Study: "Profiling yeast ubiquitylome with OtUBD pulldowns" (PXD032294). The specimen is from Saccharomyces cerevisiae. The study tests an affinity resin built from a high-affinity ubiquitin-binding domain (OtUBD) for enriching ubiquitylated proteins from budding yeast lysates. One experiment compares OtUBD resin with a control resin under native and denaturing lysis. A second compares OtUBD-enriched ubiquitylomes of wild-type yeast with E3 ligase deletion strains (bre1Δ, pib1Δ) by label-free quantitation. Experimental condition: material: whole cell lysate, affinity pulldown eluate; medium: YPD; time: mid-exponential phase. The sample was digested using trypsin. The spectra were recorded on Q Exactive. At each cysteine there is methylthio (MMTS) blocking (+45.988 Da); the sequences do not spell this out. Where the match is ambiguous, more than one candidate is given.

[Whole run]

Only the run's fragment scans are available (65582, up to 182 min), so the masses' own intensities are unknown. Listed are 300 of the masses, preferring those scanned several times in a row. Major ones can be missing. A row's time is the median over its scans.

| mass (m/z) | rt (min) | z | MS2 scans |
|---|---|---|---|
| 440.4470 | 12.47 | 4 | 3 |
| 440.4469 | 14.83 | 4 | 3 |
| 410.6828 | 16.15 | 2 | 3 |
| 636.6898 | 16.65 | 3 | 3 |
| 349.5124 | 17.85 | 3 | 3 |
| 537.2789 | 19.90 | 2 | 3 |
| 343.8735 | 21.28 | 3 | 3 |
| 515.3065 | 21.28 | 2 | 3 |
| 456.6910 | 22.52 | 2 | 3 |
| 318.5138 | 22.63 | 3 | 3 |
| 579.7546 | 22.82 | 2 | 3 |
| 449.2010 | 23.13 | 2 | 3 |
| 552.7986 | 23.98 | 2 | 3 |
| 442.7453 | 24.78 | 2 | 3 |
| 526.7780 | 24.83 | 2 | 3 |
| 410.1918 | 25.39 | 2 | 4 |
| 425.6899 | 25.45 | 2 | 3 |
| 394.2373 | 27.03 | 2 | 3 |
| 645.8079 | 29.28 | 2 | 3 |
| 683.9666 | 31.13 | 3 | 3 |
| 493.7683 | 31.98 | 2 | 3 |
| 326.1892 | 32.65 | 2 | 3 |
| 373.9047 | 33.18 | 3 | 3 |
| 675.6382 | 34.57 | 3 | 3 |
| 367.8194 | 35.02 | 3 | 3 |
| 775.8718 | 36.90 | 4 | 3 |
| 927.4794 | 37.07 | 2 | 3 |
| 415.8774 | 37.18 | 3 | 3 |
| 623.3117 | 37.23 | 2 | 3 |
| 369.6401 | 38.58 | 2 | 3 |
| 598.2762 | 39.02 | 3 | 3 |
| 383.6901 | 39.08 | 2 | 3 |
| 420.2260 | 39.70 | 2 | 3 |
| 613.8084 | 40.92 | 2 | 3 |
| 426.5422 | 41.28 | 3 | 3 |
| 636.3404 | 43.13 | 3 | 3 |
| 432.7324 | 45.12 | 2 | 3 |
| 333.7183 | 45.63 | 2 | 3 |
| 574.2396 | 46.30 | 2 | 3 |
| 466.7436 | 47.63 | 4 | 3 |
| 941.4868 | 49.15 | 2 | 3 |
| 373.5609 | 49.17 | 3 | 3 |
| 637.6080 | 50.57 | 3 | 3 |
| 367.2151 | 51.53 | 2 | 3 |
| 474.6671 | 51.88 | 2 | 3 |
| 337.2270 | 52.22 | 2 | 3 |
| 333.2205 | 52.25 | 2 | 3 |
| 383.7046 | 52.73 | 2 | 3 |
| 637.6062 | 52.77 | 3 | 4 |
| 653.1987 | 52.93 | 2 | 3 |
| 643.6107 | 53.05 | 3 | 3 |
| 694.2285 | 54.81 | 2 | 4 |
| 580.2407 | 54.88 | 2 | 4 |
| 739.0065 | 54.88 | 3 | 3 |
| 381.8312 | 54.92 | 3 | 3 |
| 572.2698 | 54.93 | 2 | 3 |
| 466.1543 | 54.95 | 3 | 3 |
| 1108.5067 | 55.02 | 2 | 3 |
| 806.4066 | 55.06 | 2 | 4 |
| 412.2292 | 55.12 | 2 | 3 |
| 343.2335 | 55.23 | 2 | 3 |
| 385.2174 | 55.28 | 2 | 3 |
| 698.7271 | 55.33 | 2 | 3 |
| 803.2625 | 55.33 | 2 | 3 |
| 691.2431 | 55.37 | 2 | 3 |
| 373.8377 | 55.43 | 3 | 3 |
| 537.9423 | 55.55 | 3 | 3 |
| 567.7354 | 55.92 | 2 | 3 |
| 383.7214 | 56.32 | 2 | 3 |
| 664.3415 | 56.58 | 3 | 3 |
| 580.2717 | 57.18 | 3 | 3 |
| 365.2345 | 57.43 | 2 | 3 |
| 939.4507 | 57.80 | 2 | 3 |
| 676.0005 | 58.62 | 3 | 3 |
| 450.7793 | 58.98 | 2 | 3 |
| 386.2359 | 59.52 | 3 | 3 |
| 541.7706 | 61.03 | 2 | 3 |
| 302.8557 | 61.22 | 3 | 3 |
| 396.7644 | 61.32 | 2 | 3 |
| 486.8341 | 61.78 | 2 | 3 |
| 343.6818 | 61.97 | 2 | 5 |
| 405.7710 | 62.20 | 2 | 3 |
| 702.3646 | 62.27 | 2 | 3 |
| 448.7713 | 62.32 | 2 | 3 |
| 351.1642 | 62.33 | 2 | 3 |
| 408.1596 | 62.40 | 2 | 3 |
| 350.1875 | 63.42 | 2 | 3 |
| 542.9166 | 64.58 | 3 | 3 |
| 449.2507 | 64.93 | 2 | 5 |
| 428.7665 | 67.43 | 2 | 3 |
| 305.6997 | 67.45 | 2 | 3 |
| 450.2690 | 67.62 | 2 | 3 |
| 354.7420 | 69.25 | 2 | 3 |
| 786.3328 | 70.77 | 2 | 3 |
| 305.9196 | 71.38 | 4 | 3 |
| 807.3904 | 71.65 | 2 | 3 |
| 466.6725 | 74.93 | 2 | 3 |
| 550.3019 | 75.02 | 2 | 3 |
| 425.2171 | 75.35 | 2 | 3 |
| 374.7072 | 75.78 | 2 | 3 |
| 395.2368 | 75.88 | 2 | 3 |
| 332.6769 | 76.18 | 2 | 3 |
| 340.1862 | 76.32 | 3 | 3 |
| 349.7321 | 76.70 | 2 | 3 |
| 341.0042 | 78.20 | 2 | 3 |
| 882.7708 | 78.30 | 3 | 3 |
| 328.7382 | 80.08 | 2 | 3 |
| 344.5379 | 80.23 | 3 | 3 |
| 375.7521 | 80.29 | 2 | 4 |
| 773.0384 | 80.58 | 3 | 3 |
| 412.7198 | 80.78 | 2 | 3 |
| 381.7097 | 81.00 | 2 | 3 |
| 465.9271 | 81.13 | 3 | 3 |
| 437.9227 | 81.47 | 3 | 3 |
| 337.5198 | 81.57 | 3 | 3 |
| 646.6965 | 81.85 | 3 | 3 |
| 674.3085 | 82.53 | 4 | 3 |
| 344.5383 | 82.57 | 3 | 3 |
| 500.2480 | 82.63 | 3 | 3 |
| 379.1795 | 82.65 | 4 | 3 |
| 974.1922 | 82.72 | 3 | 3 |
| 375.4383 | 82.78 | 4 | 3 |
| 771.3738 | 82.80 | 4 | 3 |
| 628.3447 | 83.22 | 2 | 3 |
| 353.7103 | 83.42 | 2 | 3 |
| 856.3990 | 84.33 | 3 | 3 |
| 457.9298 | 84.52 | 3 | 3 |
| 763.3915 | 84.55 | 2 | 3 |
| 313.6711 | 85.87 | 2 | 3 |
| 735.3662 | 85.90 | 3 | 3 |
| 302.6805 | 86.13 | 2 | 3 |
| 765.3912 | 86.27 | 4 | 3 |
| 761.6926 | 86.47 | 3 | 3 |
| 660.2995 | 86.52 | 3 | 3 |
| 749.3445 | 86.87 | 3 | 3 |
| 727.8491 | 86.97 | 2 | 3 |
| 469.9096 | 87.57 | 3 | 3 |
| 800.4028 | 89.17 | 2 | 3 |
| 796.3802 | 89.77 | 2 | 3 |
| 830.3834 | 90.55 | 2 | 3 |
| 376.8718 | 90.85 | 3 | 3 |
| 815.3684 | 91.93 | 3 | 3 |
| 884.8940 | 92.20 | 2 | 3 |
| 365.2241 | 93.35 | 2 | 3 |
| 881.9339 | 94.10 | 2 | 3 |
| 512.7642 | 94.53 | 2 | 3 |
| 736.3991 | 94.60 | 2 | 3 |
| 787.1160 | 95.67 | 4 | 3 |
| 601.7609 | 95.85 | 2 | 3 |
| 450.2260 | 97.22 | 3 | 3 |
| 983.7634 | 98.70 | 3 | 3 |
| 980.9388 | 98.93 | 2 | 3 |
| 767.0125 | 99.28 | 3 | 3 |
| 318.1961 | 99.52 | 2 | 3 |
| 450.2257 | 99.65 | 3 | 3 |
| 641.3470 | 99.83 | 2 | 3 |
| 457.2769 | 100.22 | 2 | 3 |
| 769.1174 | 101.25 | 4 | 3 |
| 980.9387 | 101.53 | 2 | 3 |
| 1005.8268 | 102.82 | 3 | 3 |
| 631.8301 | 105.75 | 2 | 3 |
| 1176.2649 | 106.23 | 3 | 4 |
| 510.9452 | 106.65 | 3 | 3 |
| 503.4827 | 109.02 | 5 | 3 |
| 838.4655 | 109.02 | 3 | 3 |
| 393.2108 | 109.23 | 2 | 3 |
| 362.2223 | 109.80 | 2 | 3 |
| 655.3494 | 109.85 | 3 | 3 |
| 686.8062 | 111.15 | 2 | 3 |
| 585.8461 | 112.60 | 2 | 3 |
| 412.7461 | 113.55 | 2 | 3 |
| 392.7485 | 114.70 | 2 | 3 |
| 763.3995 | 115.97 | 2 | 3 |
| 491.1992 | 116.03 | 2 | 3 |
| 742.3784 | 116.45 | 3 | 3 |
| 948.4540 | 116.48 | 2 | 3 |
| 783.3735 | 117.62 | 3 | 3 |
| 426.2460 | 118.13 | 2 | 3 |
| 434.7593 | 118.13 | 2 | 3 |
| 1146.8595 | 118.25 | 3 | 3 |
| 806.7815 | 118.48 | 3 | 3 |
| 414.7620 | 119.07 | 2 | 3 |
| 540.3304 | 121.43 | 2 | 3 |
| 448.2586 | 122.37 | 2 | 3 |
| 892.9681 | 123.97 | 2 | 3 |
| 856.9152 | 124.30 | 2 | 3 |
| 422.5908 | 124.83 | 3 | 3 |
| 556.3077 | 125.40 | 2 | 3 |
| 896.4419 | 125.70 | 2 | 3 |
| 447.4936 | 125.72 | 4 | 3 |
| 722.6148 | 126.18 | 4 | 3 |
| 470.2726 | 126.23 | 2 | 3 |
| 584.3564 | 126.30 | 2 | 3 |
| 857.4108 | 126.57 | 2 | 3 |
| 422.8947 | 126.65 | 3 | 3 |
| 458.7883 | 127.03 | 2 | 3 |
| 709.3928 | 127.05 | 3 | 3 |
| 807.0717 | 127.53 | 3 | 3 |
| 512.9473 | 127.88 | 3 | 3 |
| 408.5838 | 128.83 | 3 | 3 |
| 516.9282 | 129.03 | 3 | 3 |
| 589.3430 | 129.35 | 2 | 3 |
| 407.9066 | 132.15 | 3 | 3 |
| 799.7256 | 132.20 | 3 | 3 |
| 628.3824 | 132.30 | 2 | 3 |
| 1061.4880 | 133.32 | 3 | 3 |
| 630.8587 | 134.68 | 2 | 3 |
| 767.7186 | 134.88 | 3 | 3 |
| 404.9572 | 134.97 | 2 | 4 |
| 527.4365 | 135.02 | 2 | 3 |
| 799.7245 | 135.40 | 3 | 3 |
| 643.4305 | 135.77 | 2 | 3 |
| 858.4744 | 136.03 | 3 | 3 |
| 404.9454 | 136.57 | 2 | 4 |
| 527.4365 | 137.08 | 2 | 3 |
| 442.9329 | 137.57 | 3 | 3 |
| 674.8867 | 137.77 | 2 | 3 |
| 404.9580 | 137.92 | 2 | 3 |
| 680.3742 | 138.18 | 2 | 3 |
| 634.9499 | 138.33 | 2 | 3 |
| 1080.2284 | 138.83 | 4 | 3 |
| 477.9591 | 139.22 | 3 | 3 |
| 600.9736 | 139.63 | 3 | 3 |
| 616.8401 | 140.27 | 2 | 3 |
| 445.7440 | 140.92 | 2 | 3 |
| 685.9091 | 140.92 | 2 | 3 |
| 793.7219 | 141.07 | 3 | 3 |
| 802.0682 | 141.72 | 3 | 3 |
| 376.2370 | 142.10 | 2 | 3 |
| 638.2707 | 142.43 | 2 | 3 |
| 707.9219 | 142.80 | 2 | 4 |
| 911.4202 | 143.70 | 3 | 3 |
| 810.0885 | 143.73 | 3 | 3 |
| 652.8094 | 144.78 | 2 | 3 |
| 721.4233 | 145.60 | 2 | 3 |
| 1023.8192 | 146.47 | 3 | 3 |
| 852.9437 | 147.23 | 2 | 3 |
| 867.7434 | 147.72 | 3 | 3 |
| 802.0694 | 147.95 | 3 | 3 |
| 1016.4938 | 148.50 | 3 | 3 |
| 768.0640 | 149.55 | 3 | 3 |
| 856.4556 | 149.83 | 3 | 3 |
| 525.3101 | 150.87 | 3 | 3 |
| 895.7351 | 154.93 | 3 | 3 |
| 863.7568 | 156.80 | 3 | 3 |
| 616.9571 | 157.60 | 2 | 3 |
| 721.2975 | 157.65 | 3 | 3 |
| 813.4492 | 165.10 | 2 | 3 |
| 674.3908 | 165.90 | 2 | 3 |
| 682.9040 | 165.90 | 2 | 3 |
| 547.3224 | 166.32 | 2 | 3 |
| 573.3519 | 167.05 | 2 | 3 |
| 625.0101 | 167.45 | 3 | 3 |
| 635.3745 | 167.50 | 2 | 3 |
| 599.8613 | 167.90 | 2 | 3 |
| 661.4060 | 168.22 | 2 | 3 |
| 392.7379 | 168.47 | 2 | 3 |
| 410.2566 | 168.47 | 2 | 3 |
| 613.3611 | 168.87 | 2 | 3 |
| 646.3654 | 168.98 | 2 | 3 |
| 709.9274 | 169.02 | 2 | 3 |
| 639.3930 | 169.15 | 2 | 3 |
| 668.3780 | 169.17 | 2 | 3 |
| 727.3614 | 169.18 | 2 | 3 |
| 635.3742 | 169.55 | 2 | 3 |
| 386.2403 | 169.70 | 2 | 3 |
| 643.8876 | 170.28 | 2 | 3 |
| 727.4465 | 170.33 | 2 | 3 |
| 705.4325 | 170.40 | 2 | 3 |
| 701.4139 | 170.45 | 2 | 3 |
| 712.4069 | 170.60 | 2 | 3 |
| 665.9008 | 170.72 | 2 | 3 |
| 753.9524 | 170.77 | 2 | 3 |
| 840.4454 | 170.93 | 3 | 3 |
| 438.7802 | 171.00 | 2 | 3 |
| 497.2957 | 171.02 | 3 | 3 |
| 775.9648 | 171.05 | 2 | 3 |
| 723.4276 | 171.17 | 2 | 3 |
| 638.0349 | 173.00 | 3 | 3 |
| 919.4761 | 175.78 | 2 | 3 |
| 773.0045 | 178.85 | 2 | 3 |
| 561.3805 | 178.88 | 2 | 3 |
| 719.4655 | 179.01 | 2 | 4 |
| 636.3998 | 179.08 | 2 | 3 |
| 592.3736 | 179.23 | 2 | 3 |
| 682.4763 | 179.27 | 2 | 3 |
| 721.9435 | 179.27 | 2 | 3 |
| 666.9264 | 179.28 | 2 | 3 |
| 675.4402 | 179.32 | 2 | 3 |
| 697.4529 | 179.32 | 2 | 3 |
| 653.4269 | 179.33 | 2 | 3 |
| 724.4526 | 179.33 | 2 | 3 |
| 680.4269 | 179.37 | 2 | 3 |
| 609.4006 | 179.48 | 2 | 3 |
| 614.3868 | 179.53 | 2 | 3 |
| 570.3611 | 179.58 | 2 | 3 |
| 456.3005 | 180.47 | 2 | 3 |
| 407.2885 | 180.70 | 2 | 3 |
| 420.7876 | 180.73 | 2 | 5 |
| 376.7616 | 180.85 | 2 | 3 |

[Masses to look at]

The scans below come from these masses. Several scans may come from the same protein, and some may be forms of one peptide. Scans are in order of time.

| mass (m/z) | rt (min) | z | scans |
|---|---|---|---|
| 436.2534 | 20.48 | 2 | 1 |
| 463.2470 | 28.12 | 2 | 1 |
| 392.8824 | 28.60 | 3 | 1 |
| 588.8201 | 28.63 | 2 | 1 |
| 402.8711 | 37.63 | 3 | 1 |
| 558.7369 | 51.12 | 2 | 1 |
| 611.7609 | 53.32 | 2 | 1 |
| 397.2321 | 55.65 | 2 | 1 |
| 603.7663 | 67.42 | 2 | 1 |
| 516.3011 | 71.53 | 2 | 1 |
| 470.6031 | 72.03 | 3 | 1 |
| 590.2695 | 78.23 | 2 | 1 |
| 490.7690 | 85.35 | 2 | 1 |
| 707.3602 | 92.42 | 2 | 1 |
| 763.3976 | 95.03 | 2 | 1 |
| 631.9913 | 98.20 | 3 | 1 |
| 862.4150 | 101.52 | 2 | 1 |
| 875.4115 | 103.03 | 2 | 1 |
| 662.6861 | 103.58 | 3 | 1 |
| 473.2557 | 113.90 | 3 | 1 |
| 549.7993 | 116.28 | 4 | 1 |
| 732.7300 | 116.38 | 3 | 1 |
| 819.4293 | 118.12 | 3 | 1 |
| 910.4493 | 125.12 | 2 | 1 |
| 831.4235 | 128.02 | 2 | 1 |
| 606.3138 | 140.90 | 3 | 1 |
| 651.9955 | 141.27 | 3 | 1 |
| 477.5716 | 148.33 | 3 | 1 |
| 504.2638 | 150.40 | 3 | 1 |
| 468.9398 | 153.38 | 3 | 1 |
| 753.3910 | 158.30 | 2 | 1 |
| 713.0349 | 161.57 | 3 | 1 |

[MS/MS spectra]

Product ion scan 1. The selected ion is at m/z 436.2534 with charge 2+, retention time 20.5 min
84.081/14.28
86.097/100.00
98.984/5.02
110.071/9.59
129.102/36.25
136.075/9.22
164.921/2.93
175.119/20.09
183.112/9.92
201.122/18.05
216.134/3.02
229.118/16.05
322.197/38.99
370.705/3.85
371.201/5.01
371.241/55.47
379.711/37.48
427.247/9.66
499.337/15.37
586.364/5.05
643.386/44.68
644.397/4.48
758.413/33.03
Interpretation: LDGSKPVR - confident
What each peak is: 84.081 [imm K-17] | 86.097 [imm L/I] | 175.119 [y1] | 201.122 [a2] | 216.134 [internal-SK] | 229.118 [b2] | 322.197 [y6^2] | 370.705 [y7-18^2] | 371.201 [y7-17^2] | 371.241 [y3] | 379.711 [y7^2] | 427.247 [p-18^2] | 499.337 [y4] | 586.364 [y5] | 643.386 [y6] | 758.413 [y7]

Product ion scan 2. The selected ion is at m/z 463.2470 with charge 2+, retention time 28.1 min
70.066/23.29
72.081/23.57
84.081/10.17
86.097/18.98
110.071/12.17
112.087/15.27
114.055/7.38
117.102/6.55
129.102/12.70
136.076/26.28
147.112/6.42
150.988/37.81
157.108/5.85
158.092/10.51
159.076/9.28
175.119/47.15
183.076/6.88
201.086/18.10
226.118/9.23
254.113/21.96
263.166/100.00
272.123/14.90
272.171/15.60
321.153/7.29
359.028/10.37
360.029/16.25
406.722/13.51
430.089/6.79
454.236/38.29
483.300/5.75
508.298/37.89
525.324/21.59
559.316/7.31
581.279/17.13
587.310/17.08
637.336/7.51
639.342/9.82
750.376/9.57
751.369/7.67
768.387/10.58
Interpretation: [Acetyl]-ASAEPRPR - confident
What each peak is: 70.066 [imm P] | 112.087 [imm R-17] | 114.055 [b1] | 157.108 [y1-18] | 158.092 [y1-17] | 159.076 [internal-SA] | 175.119 [y1] | 183.076 [b2-18] | 201.086 [b2] | 254.113 [b3-18] | 263.166 [y4^2] | 272.123 [b3] | 272.171 [y2] | 406.722 [y7^2] | 454.236 [p-18^2] | 508.298 [y4-17] | 525.324 [y4] | 637.336 [y5-17] | 751.369 [b7]

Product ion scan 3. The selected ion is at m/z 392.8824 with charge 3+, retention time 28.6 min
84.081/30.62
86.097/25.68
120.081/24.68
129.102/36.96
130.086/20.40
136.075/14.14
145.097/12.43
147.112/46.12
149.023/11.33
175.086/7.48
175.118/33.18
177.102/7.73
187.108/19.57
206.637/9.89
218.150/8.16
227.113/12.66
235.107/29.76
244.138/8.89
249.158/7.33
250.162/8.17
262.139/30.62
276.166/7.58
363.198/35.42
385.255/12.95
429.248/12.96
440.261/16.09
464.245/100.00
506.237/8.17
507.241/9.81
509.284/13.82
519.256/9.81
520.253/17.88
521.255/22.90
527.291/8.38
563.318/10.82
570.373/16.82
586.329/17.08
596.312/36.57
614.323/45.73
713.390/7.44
Interpretation: SRPVSSVTSTR - confident
What each peak is: 175.118 [y1] | 187.108 [internal-VS] | 227.113 [b2-17] | 244.138 [b2] | 276.166 [y2] | 363.198 [y3] | 440.261 [b4] | 464.245 [y4] | 509.284 [b5-18] | 527.291 [b5] | 563.318 [y5] | 586.329 [a6] | 596.312 [b6-18] | 614.323 [b6] | 713.390 [b7]

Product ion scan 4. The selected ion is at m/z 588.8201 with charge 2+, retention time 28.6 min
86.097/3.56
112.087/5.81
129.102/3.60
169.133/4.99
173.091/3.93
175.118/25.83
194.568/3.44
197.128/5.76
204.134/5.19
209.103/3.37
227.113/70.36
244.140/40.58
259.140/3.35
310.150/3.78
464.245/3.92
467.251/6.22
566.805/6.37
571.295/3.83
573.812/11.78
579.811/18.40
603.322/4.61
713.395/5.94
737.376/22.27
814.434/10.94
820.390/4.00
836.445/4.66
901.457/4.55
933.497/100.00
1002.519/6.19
The same neutral mass as scan 3, at another charge and at about the same time. The peaks in common include scan 3's b2, b7, y1 and y4.
Interpretation: SRPVSSVTSTR - confident
What each peak is: 112.087 [imm R-17] | 169.133 [internal-PV-28] | 175.118 [y1] | 197.128 [internal-PV] | 227.113 [b2-17] | 244.140 [b2] | 259.140 [y2-17] | 464.245 [y4] | 467.251 [y9^2] | 579.811 [p-18^2] | 713.395 [b7] | 737.376 [y7] | 814.434 [b8] | 836.445 [y8] | 933.497 [y9] | 1002.519 [b10]

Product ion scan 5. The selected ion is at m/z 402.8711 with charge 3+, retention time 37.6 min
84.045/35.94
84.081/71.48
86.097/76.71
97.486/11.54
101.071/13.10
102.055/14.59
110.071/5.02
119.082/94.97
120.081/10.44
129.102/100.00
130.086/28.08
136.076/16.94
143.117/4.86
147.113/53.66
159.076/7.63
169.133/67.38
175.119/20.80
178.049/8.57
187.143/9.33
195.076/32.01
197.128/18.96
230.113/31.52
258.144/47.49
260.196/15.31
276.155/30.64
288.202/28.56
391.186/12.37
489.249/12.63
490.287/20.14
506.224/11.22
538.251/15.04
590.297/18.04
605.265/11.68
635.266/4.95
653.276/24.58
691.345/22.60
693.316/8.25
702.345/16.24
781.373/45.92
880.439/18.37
Interpretation: TQPVKDFDEK - confident
What each peak is: 84.045 [imm E-18] | 84.081 [imm K-17] | 101.071 [imm Q] | 102.055 [imm E] | 120.081 [imm F] | 129.102 [y1-18] | 130.086 [y1-17] | 147.113 [y1] | 230.113 [b2] | 258.144 [y2-18] | 276.155 [y2] | 391.186 [y3] | 489.249 [y8^2] | 506.224 [internal-KDFD] | 538.251 [y4] | 635.266 [y5-18] | 653.276 [y5] | 702.345 [internal-PVKDFD] | 781.373 [y6] | 880.439 [y7]

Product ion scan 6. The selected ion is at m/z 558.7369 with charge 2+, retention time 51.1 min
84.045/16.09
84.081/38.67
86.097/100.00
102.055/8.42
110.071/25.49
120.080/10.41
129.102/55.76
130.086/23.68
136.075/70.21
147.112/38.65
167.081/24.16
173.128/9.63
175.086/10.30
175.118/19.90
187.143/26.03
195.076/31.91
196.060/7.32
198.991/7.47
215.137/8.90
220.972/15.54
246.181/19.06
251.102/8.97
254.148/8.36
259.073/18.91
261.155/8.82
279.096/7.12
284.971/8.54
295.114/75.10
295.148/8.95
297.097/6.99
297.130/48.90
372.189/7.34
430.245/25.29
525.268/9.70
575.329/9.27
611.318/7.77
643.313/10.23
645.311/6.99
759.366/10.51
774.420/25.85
Interpretation: no peptide assigned

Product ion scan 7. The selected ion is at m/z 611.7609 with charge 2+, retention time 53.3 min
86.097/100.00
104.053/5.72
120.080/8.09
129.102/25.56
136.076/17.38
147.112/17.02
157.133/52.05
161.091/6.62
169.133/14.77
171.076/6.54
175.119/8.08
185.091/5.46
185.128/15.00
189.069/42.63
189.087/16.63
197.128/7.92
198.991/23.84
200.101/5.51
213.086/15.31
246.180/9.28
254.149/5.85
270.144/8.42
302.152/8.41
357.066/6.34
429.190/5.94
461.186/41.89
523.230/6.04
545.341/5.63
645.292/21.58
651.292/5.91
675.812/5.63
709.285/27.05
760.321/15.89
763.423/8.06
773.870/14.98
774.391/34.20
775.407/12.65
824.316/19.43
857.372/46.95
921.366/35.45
Interpretation: MGLPDGESNM[Oxidation]R - confident
What each peak is: 86.097 [imm L/I] | 104.053 [imm M] | 175.119 [y1] | 189.069 [b2] | 302.152 [b3] | 429.190 [y8-64^2] | 461.186 [y8^2] | 523.230 [y4] | 645.292 [y6-64] | 709.285 [y6] | 760.321 [y7-64] | 824.316 [y7] | 857.372 [y8-64] | 921.366 [y8]

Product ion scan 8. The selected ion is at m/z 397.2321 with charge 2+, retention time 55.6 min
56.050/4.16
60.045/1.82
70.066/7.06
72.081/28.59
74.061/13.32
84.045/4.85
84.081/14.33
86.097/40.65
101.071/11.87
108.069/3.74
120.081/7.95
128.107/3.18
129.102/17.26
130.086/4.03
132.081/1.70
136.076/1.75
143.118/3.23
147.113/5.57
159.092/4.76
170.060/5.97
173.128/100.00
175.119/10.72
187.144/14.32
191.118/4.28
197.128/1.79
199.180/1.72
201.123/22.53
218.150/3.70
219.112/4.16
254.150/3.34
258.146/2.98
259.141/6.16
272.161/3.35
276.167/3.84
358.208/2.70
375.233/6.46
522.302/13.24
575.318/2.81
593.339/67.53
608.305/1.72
Interpretation: TVAFVTR - confident
What each peak is: 72.081 [imm V] | 74.061 [a1] | 120.081 [imm F] | 173.128 [a2] | 175.119 [y1] | 191.118 [internal-AF-28] | 201.123 [b2] | 219.112 [internal-AF] | 254.150 [b3-18] | 259.141 [y2-17] | 272.161 [b3] | 276.167 [y2] | 358.208 [y3-17] | 375.233 [y3] | 522.302 [y4] | 593.339 [y5]

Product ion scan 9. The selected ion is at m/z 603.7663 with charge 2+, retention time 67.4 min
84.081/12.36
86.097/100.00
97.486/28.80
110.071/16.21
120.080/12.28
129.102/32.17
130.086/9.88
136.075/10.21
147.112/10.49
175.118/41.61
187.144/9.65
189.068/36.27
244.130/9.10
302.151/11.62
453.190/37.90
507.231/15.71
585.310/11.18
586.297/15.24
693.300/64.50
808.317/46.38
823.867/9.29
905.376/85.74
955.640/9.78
Compared with scan 7, this peptide measures about 15.99 Da lighter. Recurring here: that scan's b2, b3 and y1. Moved by the same mass, divided by the ion's charge: that scan's y4 to 507.231, y6 to 693.300, y7 to 808.317, y8 to 905.376, y8^2 to 453.190.
Interpretation: MGLPDGESNMR - confident
What each peak is: 86.097 [imm L/I] | 175.118 [y1] | 189.068 [b2] | 302.151 [b3] | 453.190 [y8^2] | 507.231 [y4] | 693.300 [y6] | 808.317 [y7] | 905.376 [y8]

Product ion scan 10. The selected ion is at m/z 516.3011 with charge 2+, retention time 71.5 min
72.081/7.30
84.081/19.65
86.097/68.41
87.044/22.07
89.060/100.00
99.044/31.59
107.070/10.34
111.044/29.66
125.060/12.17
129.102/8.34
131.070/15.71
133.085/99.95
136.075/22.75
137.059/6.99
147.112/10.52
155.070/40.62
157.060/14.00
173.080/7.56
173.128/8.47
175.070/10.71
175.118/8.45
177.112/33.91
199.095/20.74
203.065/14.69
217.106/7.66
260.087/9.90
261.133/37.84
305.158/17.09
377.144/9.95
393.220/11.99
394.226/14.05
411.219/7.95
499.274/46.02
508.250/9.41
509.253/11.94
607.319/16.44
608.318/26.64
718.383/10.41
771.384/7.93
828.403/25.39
Interpretation: LSILSHYAK - possible
What each peak is: 84.081 [imm K-17] | 86.097 [imm L/I] | 129.102 [y1-18] | 136.075 [imm Y] | 147.112 [y1] | 173.128 [a2] | 718.383 [y6]

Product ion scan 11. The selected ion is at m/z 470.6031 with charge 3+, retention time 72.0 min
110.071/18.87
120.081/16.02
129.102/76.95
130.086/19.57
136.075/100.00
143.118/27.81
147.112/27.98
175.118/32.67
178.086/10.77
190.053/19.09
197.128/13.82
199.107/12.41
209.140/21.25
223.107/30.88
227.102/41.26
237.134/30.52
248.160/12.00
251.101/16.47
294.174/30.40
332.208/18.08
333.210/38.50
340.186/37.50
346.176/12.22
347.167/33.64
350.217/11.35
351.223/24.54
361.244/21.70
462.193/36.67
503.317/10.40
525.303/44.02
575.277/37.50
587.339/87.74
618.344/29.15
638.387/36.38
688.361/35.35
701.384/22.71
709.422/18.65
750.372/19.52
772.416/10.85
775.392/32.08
Interpretation: GLKPEIANPELTK - confident
What each peak is: 129.102 [y1-18] | 130.086 [y1-17] | 143.118 [a2] | 147.112 [y1] | 237.134 [y4-17^2] | 248.160 [y2] | 294.174 [y5^2] | 340.186 [internal-PEI] | 361.244 [y3] | 525.303 [b5] | 587.339 [y5] | 638.387 [b6] | 701.384 [y6] | 709.422 [b7] | 772.416 [y7]

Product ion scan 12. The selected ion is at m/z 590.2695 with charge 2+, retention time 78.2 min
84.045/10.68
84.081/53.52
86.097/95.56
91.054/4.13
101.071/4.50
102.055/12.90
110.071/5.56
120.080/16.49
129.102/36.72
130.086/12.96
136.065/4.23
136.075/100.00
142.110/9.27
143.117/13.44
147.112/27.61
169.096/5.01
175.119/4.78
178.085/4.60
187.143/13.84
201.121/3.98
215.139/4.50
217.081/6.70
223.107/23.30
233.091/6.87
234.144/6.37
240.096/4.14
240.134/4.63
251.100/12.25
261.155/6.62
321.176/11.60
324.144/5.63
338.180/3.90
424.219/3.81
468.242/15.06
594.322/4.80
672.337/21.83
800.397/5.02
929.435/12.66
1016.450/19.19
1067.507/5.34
Interpretation: YSEQGFFSSK - confident
What each peak is: 84.045 [imm E-18] | 84.081 [imm K-17] | 101.071 [imm Q] | 102.055 [imm E] | 120.080 [imm F] | 129.102 [y1-18] | 130.086 [y1-17] | 136.075 [imm Y] | 147.112 [y1] | 217.081 [internal-SE] | 223.107 [a2] | 233.091 [b2-18] | 234.144 [y2] | 251.100 [b2] | 321.176 [y3] | 468.242 [y4] | 672.337 [y6] | 800.397 [y7] | 929.435 [y8] | 1016.450 [y9]

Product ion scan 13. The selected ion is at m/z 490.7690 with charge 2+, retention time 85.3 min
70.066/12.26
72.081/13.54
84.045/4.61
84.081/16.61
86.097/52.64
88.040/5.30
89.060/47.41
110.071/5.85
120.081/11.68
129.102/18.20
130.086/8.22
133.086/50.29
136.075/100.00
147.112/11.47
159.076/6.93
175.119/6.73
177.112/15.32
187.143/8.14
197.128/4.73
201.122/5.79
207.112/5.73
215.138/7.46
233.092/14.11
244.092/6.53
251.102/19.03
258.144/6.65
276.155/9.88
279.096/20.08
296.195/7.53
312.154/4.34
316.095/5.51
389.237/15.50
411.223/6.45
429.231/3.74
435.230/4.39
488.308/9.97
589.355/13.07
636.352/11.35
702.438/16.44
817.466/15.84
Interpretation: YDLTVIEK - confident
What each peak is: 72.081 [imm V] | 84.045 [imm E-18] | 84.081 [imm K-17] | 86.097 [imm L/I] | 88.040 [imm D] | 129.102 [y1-18] | 130.086 [y1-17] | 136.075 [imm Y] | 147.112 [y1] | 187.143 [internal-LT-28] | 197.128 [internal-LT-18] | 201.122 [internal-TV] | 215.138 [internal-LT] | 251.102 [a2] | 258.144 [y2-18] | 276.155 [y2] | 279.096 [b2] | 389.237 [y3] | 429.231 [internal-DLTV] | 488.308 [y4] | 589.355 [y5] | 702.438 [y6] | 817.466 [y7]

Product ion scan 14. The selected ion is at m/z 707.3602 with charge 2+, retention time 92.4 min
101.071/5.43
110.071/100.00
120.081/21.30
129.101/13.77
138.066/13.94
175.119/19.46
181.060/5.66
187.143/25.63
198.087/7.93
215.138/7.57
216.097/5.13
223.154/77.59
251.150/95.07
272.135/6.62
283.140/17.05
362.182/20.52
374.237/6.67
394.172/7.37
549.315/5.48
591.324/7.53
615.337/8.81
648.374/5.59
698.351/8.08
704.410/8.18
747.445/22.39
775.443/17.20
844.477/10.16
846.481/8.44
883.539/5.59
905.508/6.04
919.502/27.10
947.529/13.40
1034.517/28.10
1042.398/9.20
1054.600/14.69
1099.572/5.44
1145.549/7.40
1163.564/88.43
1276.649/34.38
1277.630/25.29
Interpretation: HLEDGDVVLFNR - confident
What each peak is: 110.071 [imm H] | 120.081 [imm F] | 175.119 [y1] | 223.154 [a2] | 251.150 [b2] | 272.135 [y2-17] | 362.182 [b3-18] | 549.315 [y4] | 648.374 [y5] | 698.351 [p-18^2] | 747.445 [y6] | 844.477 [y7-18] | 919.502 [y8] | 1034.517 [y9] | 1145.549 [y10-18] | 1163.564 [y10] | 1276.649 [y11]

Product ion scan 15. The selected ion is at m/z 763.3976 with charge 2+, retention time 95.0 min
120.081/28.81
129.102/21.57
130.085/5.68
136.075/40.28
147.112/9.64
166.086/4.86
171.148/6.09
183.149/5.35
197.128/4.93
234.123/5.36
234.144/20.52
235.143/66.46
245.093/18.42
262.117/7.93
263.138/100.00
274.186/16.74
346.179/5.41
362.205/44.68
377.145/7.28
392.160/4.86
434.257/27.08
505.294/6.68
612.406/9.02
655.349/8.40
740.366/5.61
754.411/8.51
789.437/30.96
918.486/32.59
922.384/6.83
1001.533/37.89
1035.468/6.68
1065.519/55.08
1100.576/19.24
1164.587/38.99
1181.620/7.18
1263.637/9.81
Interpretation: VYVVM[Oxidation]EGNIASLSK - confident
What each peak is: 129.102 [y1-18] | 130.085 [y1-17] | 136.075 [imm Y] | 147.112 [y1] | 234.144 [y2] | 235.143 [a2] | 263.138 [b2] | 346.179 [internal-VVM[Oxidation]] | 362.205 [b3] | 434.257 [y4] | 505.294 [y5] | 789.437 [y8] | 918.486 [y9] | 1065.519 [y10] | 1164.587 [y11]

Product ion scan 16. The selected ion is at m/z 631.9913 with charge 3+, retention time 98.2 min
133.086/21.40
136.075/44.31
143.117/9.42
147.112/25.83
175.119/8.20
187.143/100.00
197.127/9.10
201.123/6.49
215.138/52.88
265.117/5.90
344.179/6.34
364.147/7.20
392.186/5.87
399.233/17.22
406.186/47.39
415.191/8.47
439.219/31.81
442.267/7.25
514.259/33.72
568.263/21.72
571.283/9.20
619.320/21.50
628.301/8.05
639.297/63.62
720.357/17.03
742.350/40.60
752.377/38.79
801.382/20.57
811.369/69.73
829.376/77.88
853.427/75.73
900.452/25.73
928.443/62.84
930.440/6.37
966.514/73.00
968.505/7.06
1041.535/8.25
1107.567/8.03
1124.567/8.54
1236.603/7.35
Interpretation: RIEN[Deamidated]GGNSVITLAEYEK - confident
What each peak is: 136.075 [imm Y] | 147.112 [y1] | 187.143 [internal-IT-28] | 197.127 [internal-IT-18] | 215.138 [internal-IT] | 364.147 [internal-AEY] | 399.233 [b3] | 406.186 [b8-18^2] | 415.191 [b8^2] | 439.219 [y3] | 514.259 [b4] | 568.263 [y4] | 571.283 [b5] | 619.320 [b12-18^2] | 628.301 [b6] | 639.297 [y5] | 742.350 [b7] | 752.377 [y6] | 801.382 [b15-17^2] | 811.369 [b8-18] | 829.376 [b8] | 853.427 [y7] | 900.452 [a9] | 928.443 [b9] | 966.514 [y8] | 1041.535 [b10] | 1124.567 [b11-18]

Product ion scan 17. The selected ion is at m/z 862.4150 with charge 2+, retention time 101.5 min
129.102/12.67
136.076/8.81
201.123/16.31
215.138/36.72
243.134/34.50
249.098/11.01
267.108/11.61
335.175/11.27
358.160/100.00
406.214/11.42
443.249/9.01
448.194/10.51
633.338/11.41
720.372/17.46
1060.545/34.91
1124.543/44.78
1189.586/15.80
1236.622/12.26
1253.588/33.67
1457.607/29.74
Interpretation: IEDIEGTM[Oxidation]VSNLAGMK - confident
What each peak is: 129.102 [y1-18] | 215.138 [a2] | 243.134 [b2] | 335.175 [y3] | 358.160 [b3] | 406.214 [y4] | 633.338 [y6] | 720.372 [y7] | 1060.545 [y11-64] | 1124.543 [y11] | 1189.586 [y12-64] | 1253.588 [y12]

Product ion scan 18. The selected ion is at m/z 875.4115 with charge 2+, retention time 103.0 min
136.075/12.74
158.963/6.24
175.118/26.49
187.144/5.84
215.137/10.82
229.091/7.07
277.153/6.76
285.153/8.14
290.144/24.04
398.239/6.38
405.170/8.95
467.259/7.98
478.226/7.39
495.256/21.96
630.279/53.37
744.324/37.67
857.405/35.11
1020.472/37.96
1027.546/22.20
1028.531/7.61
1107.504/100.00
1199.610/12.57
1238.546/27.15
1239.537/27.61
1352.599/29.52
Interpretation: LGINNMSYINPQDDR - confident
What each peak is: 136.075 [imm Y] | 175.118 [y1] | 229.091 [internal-NN] | 277.153 [internal-YI] | 285.153 [internal-GIN] | 290.144 [y2] | 398.239 [b4] | 405.170 [y3] | 478.226 [internal-SYIN] | 495.256 [b5-17] | 630.279 [y5] | 744.324 [y6] | 857.405 [y7] | 1020.472 [y8] | 1107.504 [y9] | 1238.546 [y10] | 1352.599 [y11]

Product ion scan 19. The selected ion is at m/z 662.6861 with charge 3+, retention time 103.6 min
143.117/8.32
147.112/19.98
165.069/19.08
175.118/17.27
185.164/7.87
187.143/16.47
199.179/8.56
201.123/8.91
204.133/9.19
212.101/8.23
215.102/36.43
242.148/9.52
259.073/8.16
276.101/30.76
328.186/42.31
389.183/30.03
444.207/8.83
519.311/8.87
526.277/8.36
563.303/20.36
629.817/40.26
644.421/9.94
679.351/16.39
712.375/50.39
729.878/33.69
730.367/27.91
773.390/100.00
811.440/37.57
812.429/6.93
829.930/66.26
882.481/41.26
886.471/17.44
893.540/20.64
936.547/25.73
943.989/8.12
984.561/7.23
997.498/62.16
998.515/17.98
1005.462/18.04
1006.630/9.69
Interpretation: VDILSTVPRPGYNPSSQR - confident
What each peak is: 175.118 [y1] | 201.123 [internal-LS] | 212.101 [internal-NP] | 215.102 [b2] | 328.186 [b3] | 629.817 [y11^2] | 679.351 [y12^2] | 729.878 [y13^2] | 773.390 [y14^2] | 829.930 [y15^2] | 886.471 [y16^2] | 943.989 [y17^2] | 1005.462 [y9]

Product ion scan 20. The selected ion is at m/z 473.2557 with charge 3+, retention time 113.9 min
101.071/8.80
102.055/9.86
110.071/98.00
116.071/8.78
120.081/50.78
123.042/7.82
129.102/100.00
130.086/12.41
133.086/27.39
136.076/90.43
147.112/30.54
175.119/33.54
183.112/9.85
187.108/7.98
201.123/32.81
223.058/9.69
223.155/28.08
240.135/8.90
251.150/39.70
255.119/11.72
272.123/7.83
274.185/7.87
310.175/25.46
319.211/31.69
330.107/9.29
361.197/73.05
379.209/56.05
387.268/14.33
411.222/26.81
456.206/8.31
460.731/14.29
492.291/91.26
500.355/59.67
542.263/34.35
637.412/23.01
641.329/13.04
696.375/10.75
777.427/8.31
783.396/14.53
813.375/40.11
Interpretation: HIQLLGDVMTYK - confident
What each peak is: 101.071 [imm Q] | 110.071 [imm H] | 129.102 [y1-18] | 130.086 [y1-17] | 136.076 [imm Y] | 147.112 [y1] | 223.155 [a2] | 251.150 [b2] | 272.123 [internal-GDV] | 310.175 [y2] | 361.197 [b3-18] | 379.209 [b3] | 411.222 [y3] | 492.291 [b4] | 542.263 [y4] | 641.329 [y5] | 777.427 [b7] | 813.375 [y7]

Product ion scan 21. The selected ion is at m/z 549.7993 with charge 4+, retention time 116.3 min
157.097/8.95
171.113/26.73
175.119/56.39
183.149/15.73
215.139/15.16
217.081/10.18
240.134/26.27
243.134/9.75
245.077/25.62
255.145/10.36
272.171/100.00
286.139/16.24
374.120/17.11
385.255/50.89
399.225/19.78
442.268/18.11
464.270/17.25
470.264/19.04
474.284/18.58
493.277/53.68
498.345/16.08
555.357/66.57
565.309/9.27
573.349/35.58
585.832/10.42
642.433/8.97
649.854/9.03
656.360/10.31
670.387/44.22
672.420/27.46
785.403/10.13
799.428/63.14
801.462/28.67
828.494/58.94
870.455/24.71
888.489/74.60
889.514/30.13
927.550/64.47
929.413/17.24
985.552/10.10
Interpretation: IKELAVDEELEKEDGLIPR - confident
What each peak is: 175.119 [y1] | 255.145 [y2-17] | 272.171 [y2] | 286.139 [internal-AVD] | 374.120 [internal-DEE] | 385.255 [y3] | 399.225 [internal-LAVD] | 442.268 [internal-KELA] | 464.270 [y8^2] | 498.345 [y4] | 555.357 [b5] | 649.854 [y11^2] | 670.387 [y6] | 799.428 [y7]

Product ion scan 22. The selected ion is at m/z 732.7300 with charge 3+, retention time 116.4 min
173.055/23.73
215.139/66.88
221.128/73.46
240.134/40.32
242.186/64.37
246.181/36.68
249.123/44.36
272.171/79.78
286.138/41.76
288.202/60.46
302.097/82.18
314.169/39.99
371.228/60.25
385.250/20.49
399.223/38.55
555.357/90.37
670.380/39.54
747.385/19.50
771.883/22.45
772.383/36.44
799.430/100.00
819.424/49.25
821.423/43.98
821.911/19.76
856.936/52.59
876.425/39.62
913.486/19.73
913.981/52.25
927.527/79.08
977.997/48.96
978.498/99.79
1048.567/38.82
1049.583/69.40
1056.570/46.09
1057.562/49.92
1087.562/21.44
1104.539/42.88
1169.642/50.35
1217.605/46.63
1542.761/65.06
Same neutral mass as scan 21, at another charge and at about the same time. The peaks in common include that scan's b5, y2, y3, y6 and y7.
Interpretation: IKELAVDEELEKEDGLIPR - confident
What each peak is: 173.055 [internal-DG] | 242.186 [b2] | 272.171 [y2] | 286.138 [internal-AVD] | 302.097 [internal-EDG] | 314.169 [internal-ELA] | 371.228 [b3] | 385.250 [y3] | 399.223 [internal-LAVD] | 555.357 [b5] | 670.380 [y6] | 771.883 [y13^2] | 772.383 [y13^2 isotope] | 799.430 [y7] | 821.423 [b14^2] | 856.936 [y15^2] | 913.486 [y16^2] | 927.527 [y8] | 977.997 [y17^2] | 978.498 [y17^2 isotope] | 1056.570 [y9] | 1169.642 [y10] | 1542.761 [y13]

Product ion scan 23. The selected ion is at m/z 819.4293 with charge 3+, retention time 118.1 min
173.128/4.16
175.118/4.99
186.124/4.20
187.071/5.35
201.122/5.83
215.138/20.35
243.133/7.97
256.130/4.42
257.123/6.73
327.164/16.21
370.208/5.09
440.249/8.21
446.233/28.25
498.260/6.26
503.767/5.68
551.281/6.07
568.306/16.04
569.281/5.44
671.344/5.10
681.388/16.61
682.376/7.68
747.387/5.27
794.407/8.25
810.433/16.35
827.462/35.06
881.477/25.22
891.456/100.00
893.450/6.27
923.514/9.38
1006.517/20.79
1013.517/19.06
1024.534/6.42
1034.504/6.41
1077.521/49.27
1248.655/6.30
Interpretation: LEPGTAIGAIGAQSIGEPGTQM[Oxidation]TLK - probable
What each peak is: 173.128 [internal-SI-28] | 187.071 [internal-GE] | 201.122 [internal-SI] | 215.138 [a2] | 243.133 [b2] | 256.130 [internal-PGT] | 257.123 [internal-GAQ] | 327.164 [internal-PGTA] | 370.208 [internal-IGAQ] | 440.249 [internal-PGTAI] | 446.233 [y8^2] | 498.260 [b5] | 551.281 [b6-18] | 682.376 [b7] | 794.407 [y7] | 810.433 [b9] | 827.462 [y8-64] | 891.456 [y8] | 923.514 [b10] | 1013.517 [y10-64] | 1077.521 [y10] | 1248.655 [b14-18]

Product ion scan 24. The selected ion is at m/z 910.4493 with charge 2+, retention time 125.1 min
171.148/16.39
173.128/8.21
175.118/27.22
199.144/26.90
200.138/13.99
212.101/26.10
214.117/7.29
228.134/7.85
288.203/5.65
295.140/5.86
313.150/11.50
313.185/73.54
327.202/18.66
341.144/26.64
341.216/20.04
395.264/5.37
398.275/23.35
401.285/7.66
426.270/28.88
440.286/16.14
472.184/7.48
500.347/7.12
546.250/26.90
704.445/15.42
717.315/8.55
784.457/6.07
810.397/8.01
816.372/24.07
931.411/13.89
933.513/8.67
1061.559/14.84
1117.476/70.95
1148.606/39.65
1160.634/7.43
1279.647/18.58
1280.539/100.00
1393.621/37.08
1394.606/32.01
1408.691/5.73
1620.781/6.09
Interpretation: SLPNEMSQNDGFVIIR - probable
What each peak is: 173.128 [a2] | 175.118 [y1] | 288.203 [y2] | 401.285 [y3] | 500.347 [y4] | 704.445 [y6] | 810.397 [y14^2] | 933.513 [y8] | 1061.559 [y9] | 1148.606 [y10] | 1279.647 [y11] | 1408.691 [y12]

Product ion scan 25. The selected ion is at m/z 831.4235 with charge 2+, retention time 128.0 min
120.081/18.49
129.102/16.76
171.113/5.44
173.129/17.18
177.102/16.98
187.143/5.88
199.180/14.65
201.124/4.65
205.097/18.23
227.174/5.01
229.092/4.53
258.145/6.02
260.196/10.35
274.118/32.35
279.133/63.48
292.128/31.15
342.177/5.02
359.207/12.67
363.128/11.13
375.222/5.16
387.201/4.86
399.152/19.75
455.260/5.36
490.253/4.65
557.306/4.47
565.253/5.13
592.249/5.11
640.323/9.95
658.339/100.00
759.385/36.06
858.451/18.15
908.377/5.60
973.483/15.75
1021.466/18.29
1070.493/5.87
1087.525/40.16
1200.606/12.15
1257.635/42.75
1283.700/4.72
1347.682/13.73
Interpretation: GFSIGINDVTPADDLK - confident
What each peak is: 120.081 [imm F] | 129.102 [y1-18] | 171.113 [internal-IG] | 173.129 [internal-SI-28] | 177.102 [a2] | 201.124 [internal-SI] | 205.097 [b2] | 258.145 [internal-SIG] | 260.196 [y2] | 274.118 [b3-18] | 292.128 [b3] | 375.222 [y3] | 387.201 [b4-18] | 399.152 [internal-PADD] | 490.253 [y4] | 557.306 [b6-18] | 640.323 [y6-18] | 658.339 [y6] | 759.385 [y7] | 858.451 [y8] | 973.483 [y9] | 1070.493 [y10-17] | 1087.525 [y10] | 1200.606 [y11] | 1257.635 [y12]

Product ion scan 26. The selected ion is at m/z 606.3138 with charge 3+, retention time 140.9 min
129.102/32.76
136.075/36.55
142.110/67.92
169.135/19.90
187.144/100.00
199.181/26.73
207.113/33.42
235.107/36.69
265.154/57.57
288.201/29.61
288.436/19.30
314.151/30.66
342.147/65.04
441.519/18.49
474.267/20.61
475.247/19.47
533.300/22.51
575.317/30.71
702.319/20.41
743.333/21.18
Interpretation: no confident match

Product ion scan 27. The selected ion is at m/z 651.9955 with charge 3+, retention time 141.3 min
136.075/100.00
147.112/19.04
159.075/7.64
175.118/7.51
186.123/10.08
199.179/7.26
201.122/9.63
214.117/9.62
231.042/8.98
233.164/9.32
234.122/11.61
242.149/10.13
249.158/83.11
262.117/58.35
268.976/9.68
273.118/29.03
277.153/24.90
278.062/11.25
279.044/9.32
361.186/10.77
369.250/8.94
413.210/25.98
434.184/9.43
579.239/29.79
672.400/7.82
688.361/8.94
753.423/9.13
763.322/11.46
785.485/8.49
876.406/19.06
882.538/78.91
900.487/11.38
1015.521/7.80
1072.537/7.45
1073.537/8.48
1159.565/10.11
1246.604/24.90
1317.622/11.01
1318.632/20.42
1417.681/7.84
Interpretation: YLFNVASSGDFNLLHEK - confident
What each peak is: 136.075 [imm Y] | 147.112 [y1] | 159.075 [internal-AS] | 186.123 [internal-NV-28] | 214.117 [internal-NV] | 234.122 [internal-FN-28] | 249.158 [a2] | 262.117 [internal-FN] | 277.153 [b2] | 361.186 [internal-FNV] | 413.210 [y3] | 753.423 [y6] | 900.487 [y7] | 1015.521 [y8] | 1072.537 [y9] | 1073.537 [y9 isotope] | 1159.565 [y10] | 1246.604 [y11] | 1317.622 [y12]

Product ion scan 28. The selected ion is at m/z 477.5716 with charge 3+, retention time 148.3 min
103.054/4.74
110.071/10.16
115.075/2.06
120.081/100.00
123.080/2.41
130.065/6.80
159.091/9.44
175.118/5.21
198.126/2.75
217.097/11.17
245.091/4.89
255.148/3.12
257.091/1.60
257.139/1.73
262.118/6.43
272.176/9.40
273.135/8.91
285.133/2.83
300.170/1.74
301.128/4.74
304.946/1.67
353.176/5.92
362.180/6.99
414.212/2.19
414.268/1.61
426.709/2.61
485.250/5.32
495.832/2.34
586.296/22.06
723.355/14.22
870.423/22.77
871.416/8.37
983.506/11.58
Interpretation: FNWLFHTYFR - confident
What each peak is: 110.071 [imm H] | 120.081 [imm F] | 159.091 [imm W] | 175.118 [y1] | 245.091 [b2-17] | 257.139 [internal-FH-28] | 262.118 [b2] | 272.176 [internal-WL-28] | 273.135 [internal-NW-28] | 285.133 [internal-FH] | 300.170 [internal-WL] | 301.128 [internal-NW] | 353.176 [y5-18^2] | 362.180 [y5^2] | 414.212 [internal-NWL] | 426.709 [y6-18^2] | 485.250 [y3] | 586.296 [y4] | 723.355 [y5] | 870.423 [y6] | 983.506 [y7]

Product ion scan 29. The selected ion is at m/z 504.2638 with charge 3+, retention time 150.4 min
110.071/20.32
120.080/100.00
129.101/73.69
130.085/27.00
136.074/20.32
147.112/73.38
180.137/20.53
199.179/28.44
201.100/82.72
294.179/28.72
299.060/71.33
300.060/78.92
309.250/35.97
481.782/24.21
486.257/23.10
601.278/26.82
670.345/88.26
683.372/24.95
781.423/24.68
Interpretation: KEDIDQVFELFK - probable
What each peak is: 120.080 [imm F] | 129.101 [y1-18] | 130.085 [y1-17] | 147.112 [y1] | 294.179 [y2] | 486.257 [b4] | 601.278 [b5] | 683.372 [y5]

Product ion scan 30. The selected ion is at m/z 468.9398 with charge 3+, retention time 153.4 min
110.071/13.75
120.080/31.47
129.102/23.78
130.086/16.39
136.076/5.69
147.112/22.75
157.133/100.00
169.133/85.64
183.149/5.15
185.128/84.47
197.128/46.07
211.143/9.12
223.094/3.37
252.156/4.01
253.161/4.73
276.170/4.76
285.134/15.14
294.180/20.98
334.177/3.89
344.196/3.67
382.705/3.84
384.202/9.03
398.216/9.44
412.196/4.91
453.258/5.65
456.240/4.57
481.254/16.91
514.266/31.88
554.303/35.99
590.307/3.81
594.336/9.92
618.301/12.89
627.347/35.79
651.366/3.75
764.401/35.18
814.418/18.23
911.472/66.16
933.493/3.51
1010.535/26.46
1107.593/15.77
Interpretation: LALPVFHIGYFK - confident
What each peak is: 110.071 [imm H] | 120.080 [imm F] | 129.102 [y1-18] | 130.086 [y1-17] | 136.076 [imm Y] | 147.112 [y1] | 157.133 [a2] | 169.133 [internal-PV-28] | 183.149 [internal-LP-28] | 185.128 [b2] | 197.128 [internal-PV] | 211.143 [internal-LP] | 276.170 [y2-18] | 285.134 [internal-FH] | 294.180 [y2] | 334.177 [internal-IGY] | 344.196 [internal-PVF] | 382.705 [y6^2] | 384.202 [internal-VFH] | 398.216 [internal-FHI] | 456.240 [y7^2] | 481.254 [internal-PVFH] | 514.266 [y4] | 554.303 [y9^2] | 594.336 [internal-PVFHI] | 627.347 [y5] | 764.401 [y6] | 911.472 [y7] | 1010.535 [y8] | 1107.593 [y9]

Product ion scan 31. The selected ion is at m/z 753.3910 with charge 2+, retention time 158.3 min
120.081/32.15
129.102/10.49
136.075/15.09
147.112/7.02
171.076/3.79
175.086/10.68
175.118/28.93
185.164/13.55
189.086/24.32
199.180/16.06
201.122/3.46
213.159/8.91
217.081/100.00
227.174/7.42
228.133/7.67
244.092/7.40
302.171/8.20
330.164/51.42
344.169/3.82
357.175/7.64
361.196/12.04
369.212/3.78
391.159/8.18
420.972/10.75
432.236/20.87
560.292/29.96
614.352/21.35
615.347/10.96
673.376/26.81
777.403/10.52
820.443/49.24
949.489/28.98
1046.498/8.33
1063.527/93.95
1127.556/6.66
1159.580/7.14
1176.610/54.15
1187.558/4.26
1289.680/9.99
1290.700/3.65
Interpretation: SEIINEFIQAWR - confident
What each peak is: 120.081 [imm F] | 175.118 [y1] | 189.086 [a2] | 199.180 [internal-II-28] | 217.081 [b2] | 227.174 [internal-II] | 228.133 [internal-IN] | 244.092 [internal-NE] | 302.171 [a3] | 330.164 [b3] | 344.169 [y2-17] | 357.175 [internal-INE] | 361.196 [y2] | 391.159 [internal-NEF] | 432.236 [y3] | 560.292 [y4] | 673.376 [y5] | 820.443 [y6] | 949.489 [y7] | 1046.498 [y8-17] | 1063.527 [y8] | 1159.580 [y9-17] | 1176.610 [y9]

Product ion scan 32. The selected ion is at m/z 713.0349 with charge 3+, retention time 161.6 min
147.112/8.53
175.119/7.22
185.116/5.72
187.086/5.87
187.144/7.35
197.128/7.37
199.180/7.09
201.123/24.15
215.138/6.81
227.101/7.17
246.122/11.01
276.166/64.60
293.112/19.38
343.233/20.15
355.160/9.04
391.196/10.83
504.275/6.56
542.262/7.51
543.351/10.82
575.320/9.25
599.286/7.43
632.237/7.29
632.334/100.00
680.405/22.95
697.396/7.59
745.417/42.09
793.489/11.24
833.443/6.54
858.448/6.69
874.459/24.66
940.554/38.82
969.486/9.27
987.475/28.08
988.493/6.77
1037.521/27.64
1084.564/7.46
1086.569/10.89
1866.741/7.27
Interpretation: EAIVM[Oxidation]GLQELYELGALDTR - confident
What each peak is: 175.119 [y1] | 276.166 [y2] | 293.112 [internal-YE] | 391.196 [y3] | 504.275 [y4] | 542.262 [b5-18] | 599.286 [b6-18] | 632.334 [y6] | 745.417 [y7] | 874.459 [y8] | 987.475 [b9] | 1037.521 [y9]

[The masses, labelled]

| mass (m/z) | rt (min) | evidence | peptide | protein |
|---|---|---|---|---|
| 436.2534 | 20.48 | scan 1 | LDGSKPVR | YMR099C |
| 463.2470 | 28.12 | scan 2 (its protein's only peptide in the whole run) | [Acetyl]-ASAEPRPR | CLN2 (rests on one peptide) |
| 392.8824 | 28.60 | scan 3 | SRPVSSVTSTR | ART10 |
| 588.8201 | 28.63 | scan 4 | SRPVSSVTSTR | ART10 |
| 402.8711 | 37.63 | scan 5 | TQPVKDFDEK | NMT1 |
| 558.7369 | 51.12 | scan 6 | unknown | - |
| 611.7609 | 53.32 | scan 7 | MGLPDGESNM[Oxidation]R | ART10 |
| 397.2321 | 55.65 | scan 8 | TVAFVTR | ART10 |
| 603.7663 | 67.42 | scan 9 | MGLPDGESNMR | ART10 |
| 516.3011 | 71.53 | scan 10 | LSILSHYAK (only a guess) | RPO31, if the peptide is right |
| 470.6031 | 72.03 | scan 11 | GLKPEIANPELTK | YMR099C |
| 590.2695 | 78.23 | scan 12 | YSEQGFFSSK | NPL4 |
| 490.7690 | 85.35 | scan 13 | YDLTVIEK | SRP68 |
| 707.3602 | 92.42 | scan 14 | HLEDGDVVLFNR | RPO31 |
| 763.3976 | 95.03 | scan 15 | VYVVM[Oxidation]EGNIASLSK | ART10 |
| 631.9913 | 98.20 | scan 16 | RIEN[Deamidated]GGNSVITLAEYEK | SRP68 |
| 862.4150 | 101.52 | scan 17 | IEDIEGTM[Oxidation]VSNLAGMK | YMR099C |
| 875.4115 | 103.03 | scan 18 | LGINNMSYINPQDDR | TSR4 |
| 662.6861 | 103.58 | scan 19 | VDILSTVPRPGYNPSSQR | TSR4 |
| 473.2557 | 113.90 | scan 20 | HIQLLGDVMTYK | RPO31 |
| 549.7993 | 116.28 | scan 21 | IKELAVDEELEKEDGLIPR | NPL4 |
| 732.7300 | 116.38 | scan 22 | IKELAVDEELEKEDGLIPR | NPL4 |
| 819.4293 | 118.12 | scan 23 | LEPGTAIGAIGAQSIGEPGTQM[Oxidation]TLK | RPO31 |
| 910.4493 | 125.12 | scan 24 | SLPNEMSQNDGFVIIR | RPO31 |
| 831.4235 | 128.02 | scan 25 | GFSIGINDVTPADDLK | RPO31 |
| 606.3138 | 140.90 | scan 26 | unknown | - |
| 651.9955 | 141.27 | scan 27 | YLFNVASSGDFNLLHEK | NPL4 |
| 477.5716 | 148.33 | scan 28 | FNWLFHTYFR | YMR099C |
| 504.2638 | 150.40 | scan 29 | KEDIDQVFELFK | NMT1 |
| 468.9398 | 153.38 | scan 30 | LALPVFHIGYFK | RPO31 |
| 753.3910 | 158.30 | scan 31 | SEIINEFIQAWR | NPL4 |
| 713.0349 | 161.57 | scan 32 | EAIVM[Oxidation]GLQELYELGALDTR | DHR2 |

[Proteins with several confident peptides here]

- Scans 1, 11, 17 and 28: 4 peptides of Glucose-6-phosphate 1-epimerase (YMR099C, Q03161). These scans cover residues 50-57, 106-118 and 154-179 of its 297 residues.
- Scans 3, 4, 7, 8, 9 and 15: 4 peptides of Arrestin-related trafficking adapter 10 (ART10, P18634). These scans cover residues 133-139, 283-293, 311-321 and 349-362 of its 518 residues.
- Scans 5 and 29: 2 peptides of Glycylpeptide N-tetradecanoyltransferase (NMT1, P14743). These scans cover residues 43-52 and 266-277 of its 455 residues.
- Scans 12, 21, 22, 27 and 31: 4 peptides of Nuclear protein localization protein 4 (NPL4, P33755). These scans cover residues 113-131, 242-253, 371-380 and 507-523 of its 580 residues.
- Scans 13 and 16: 2 peptides of Signal recognition particle subunit SRP68 (SRP68, P38687). These scans cover residues 478-494 and 504-511 of its 599 residues.
- Scans 14, 20, 23, 24, 25 and 30: 6 peptides of DNA-directed RNA polymerase III subunit RPC1 (RPO31, P04051). These scans cover residues 86-97, 465-476, 640-655, 709-724, 1083-1107 and 1354-1365 of its 1460 residues. Scan 10 may belong here too.
- Scans 18 and 19: 2 peptides of 20S rRNA accumulation protein 4 (TSR4, P25040). These scans cover residues 97-111 and 329-346 of its 408 residues.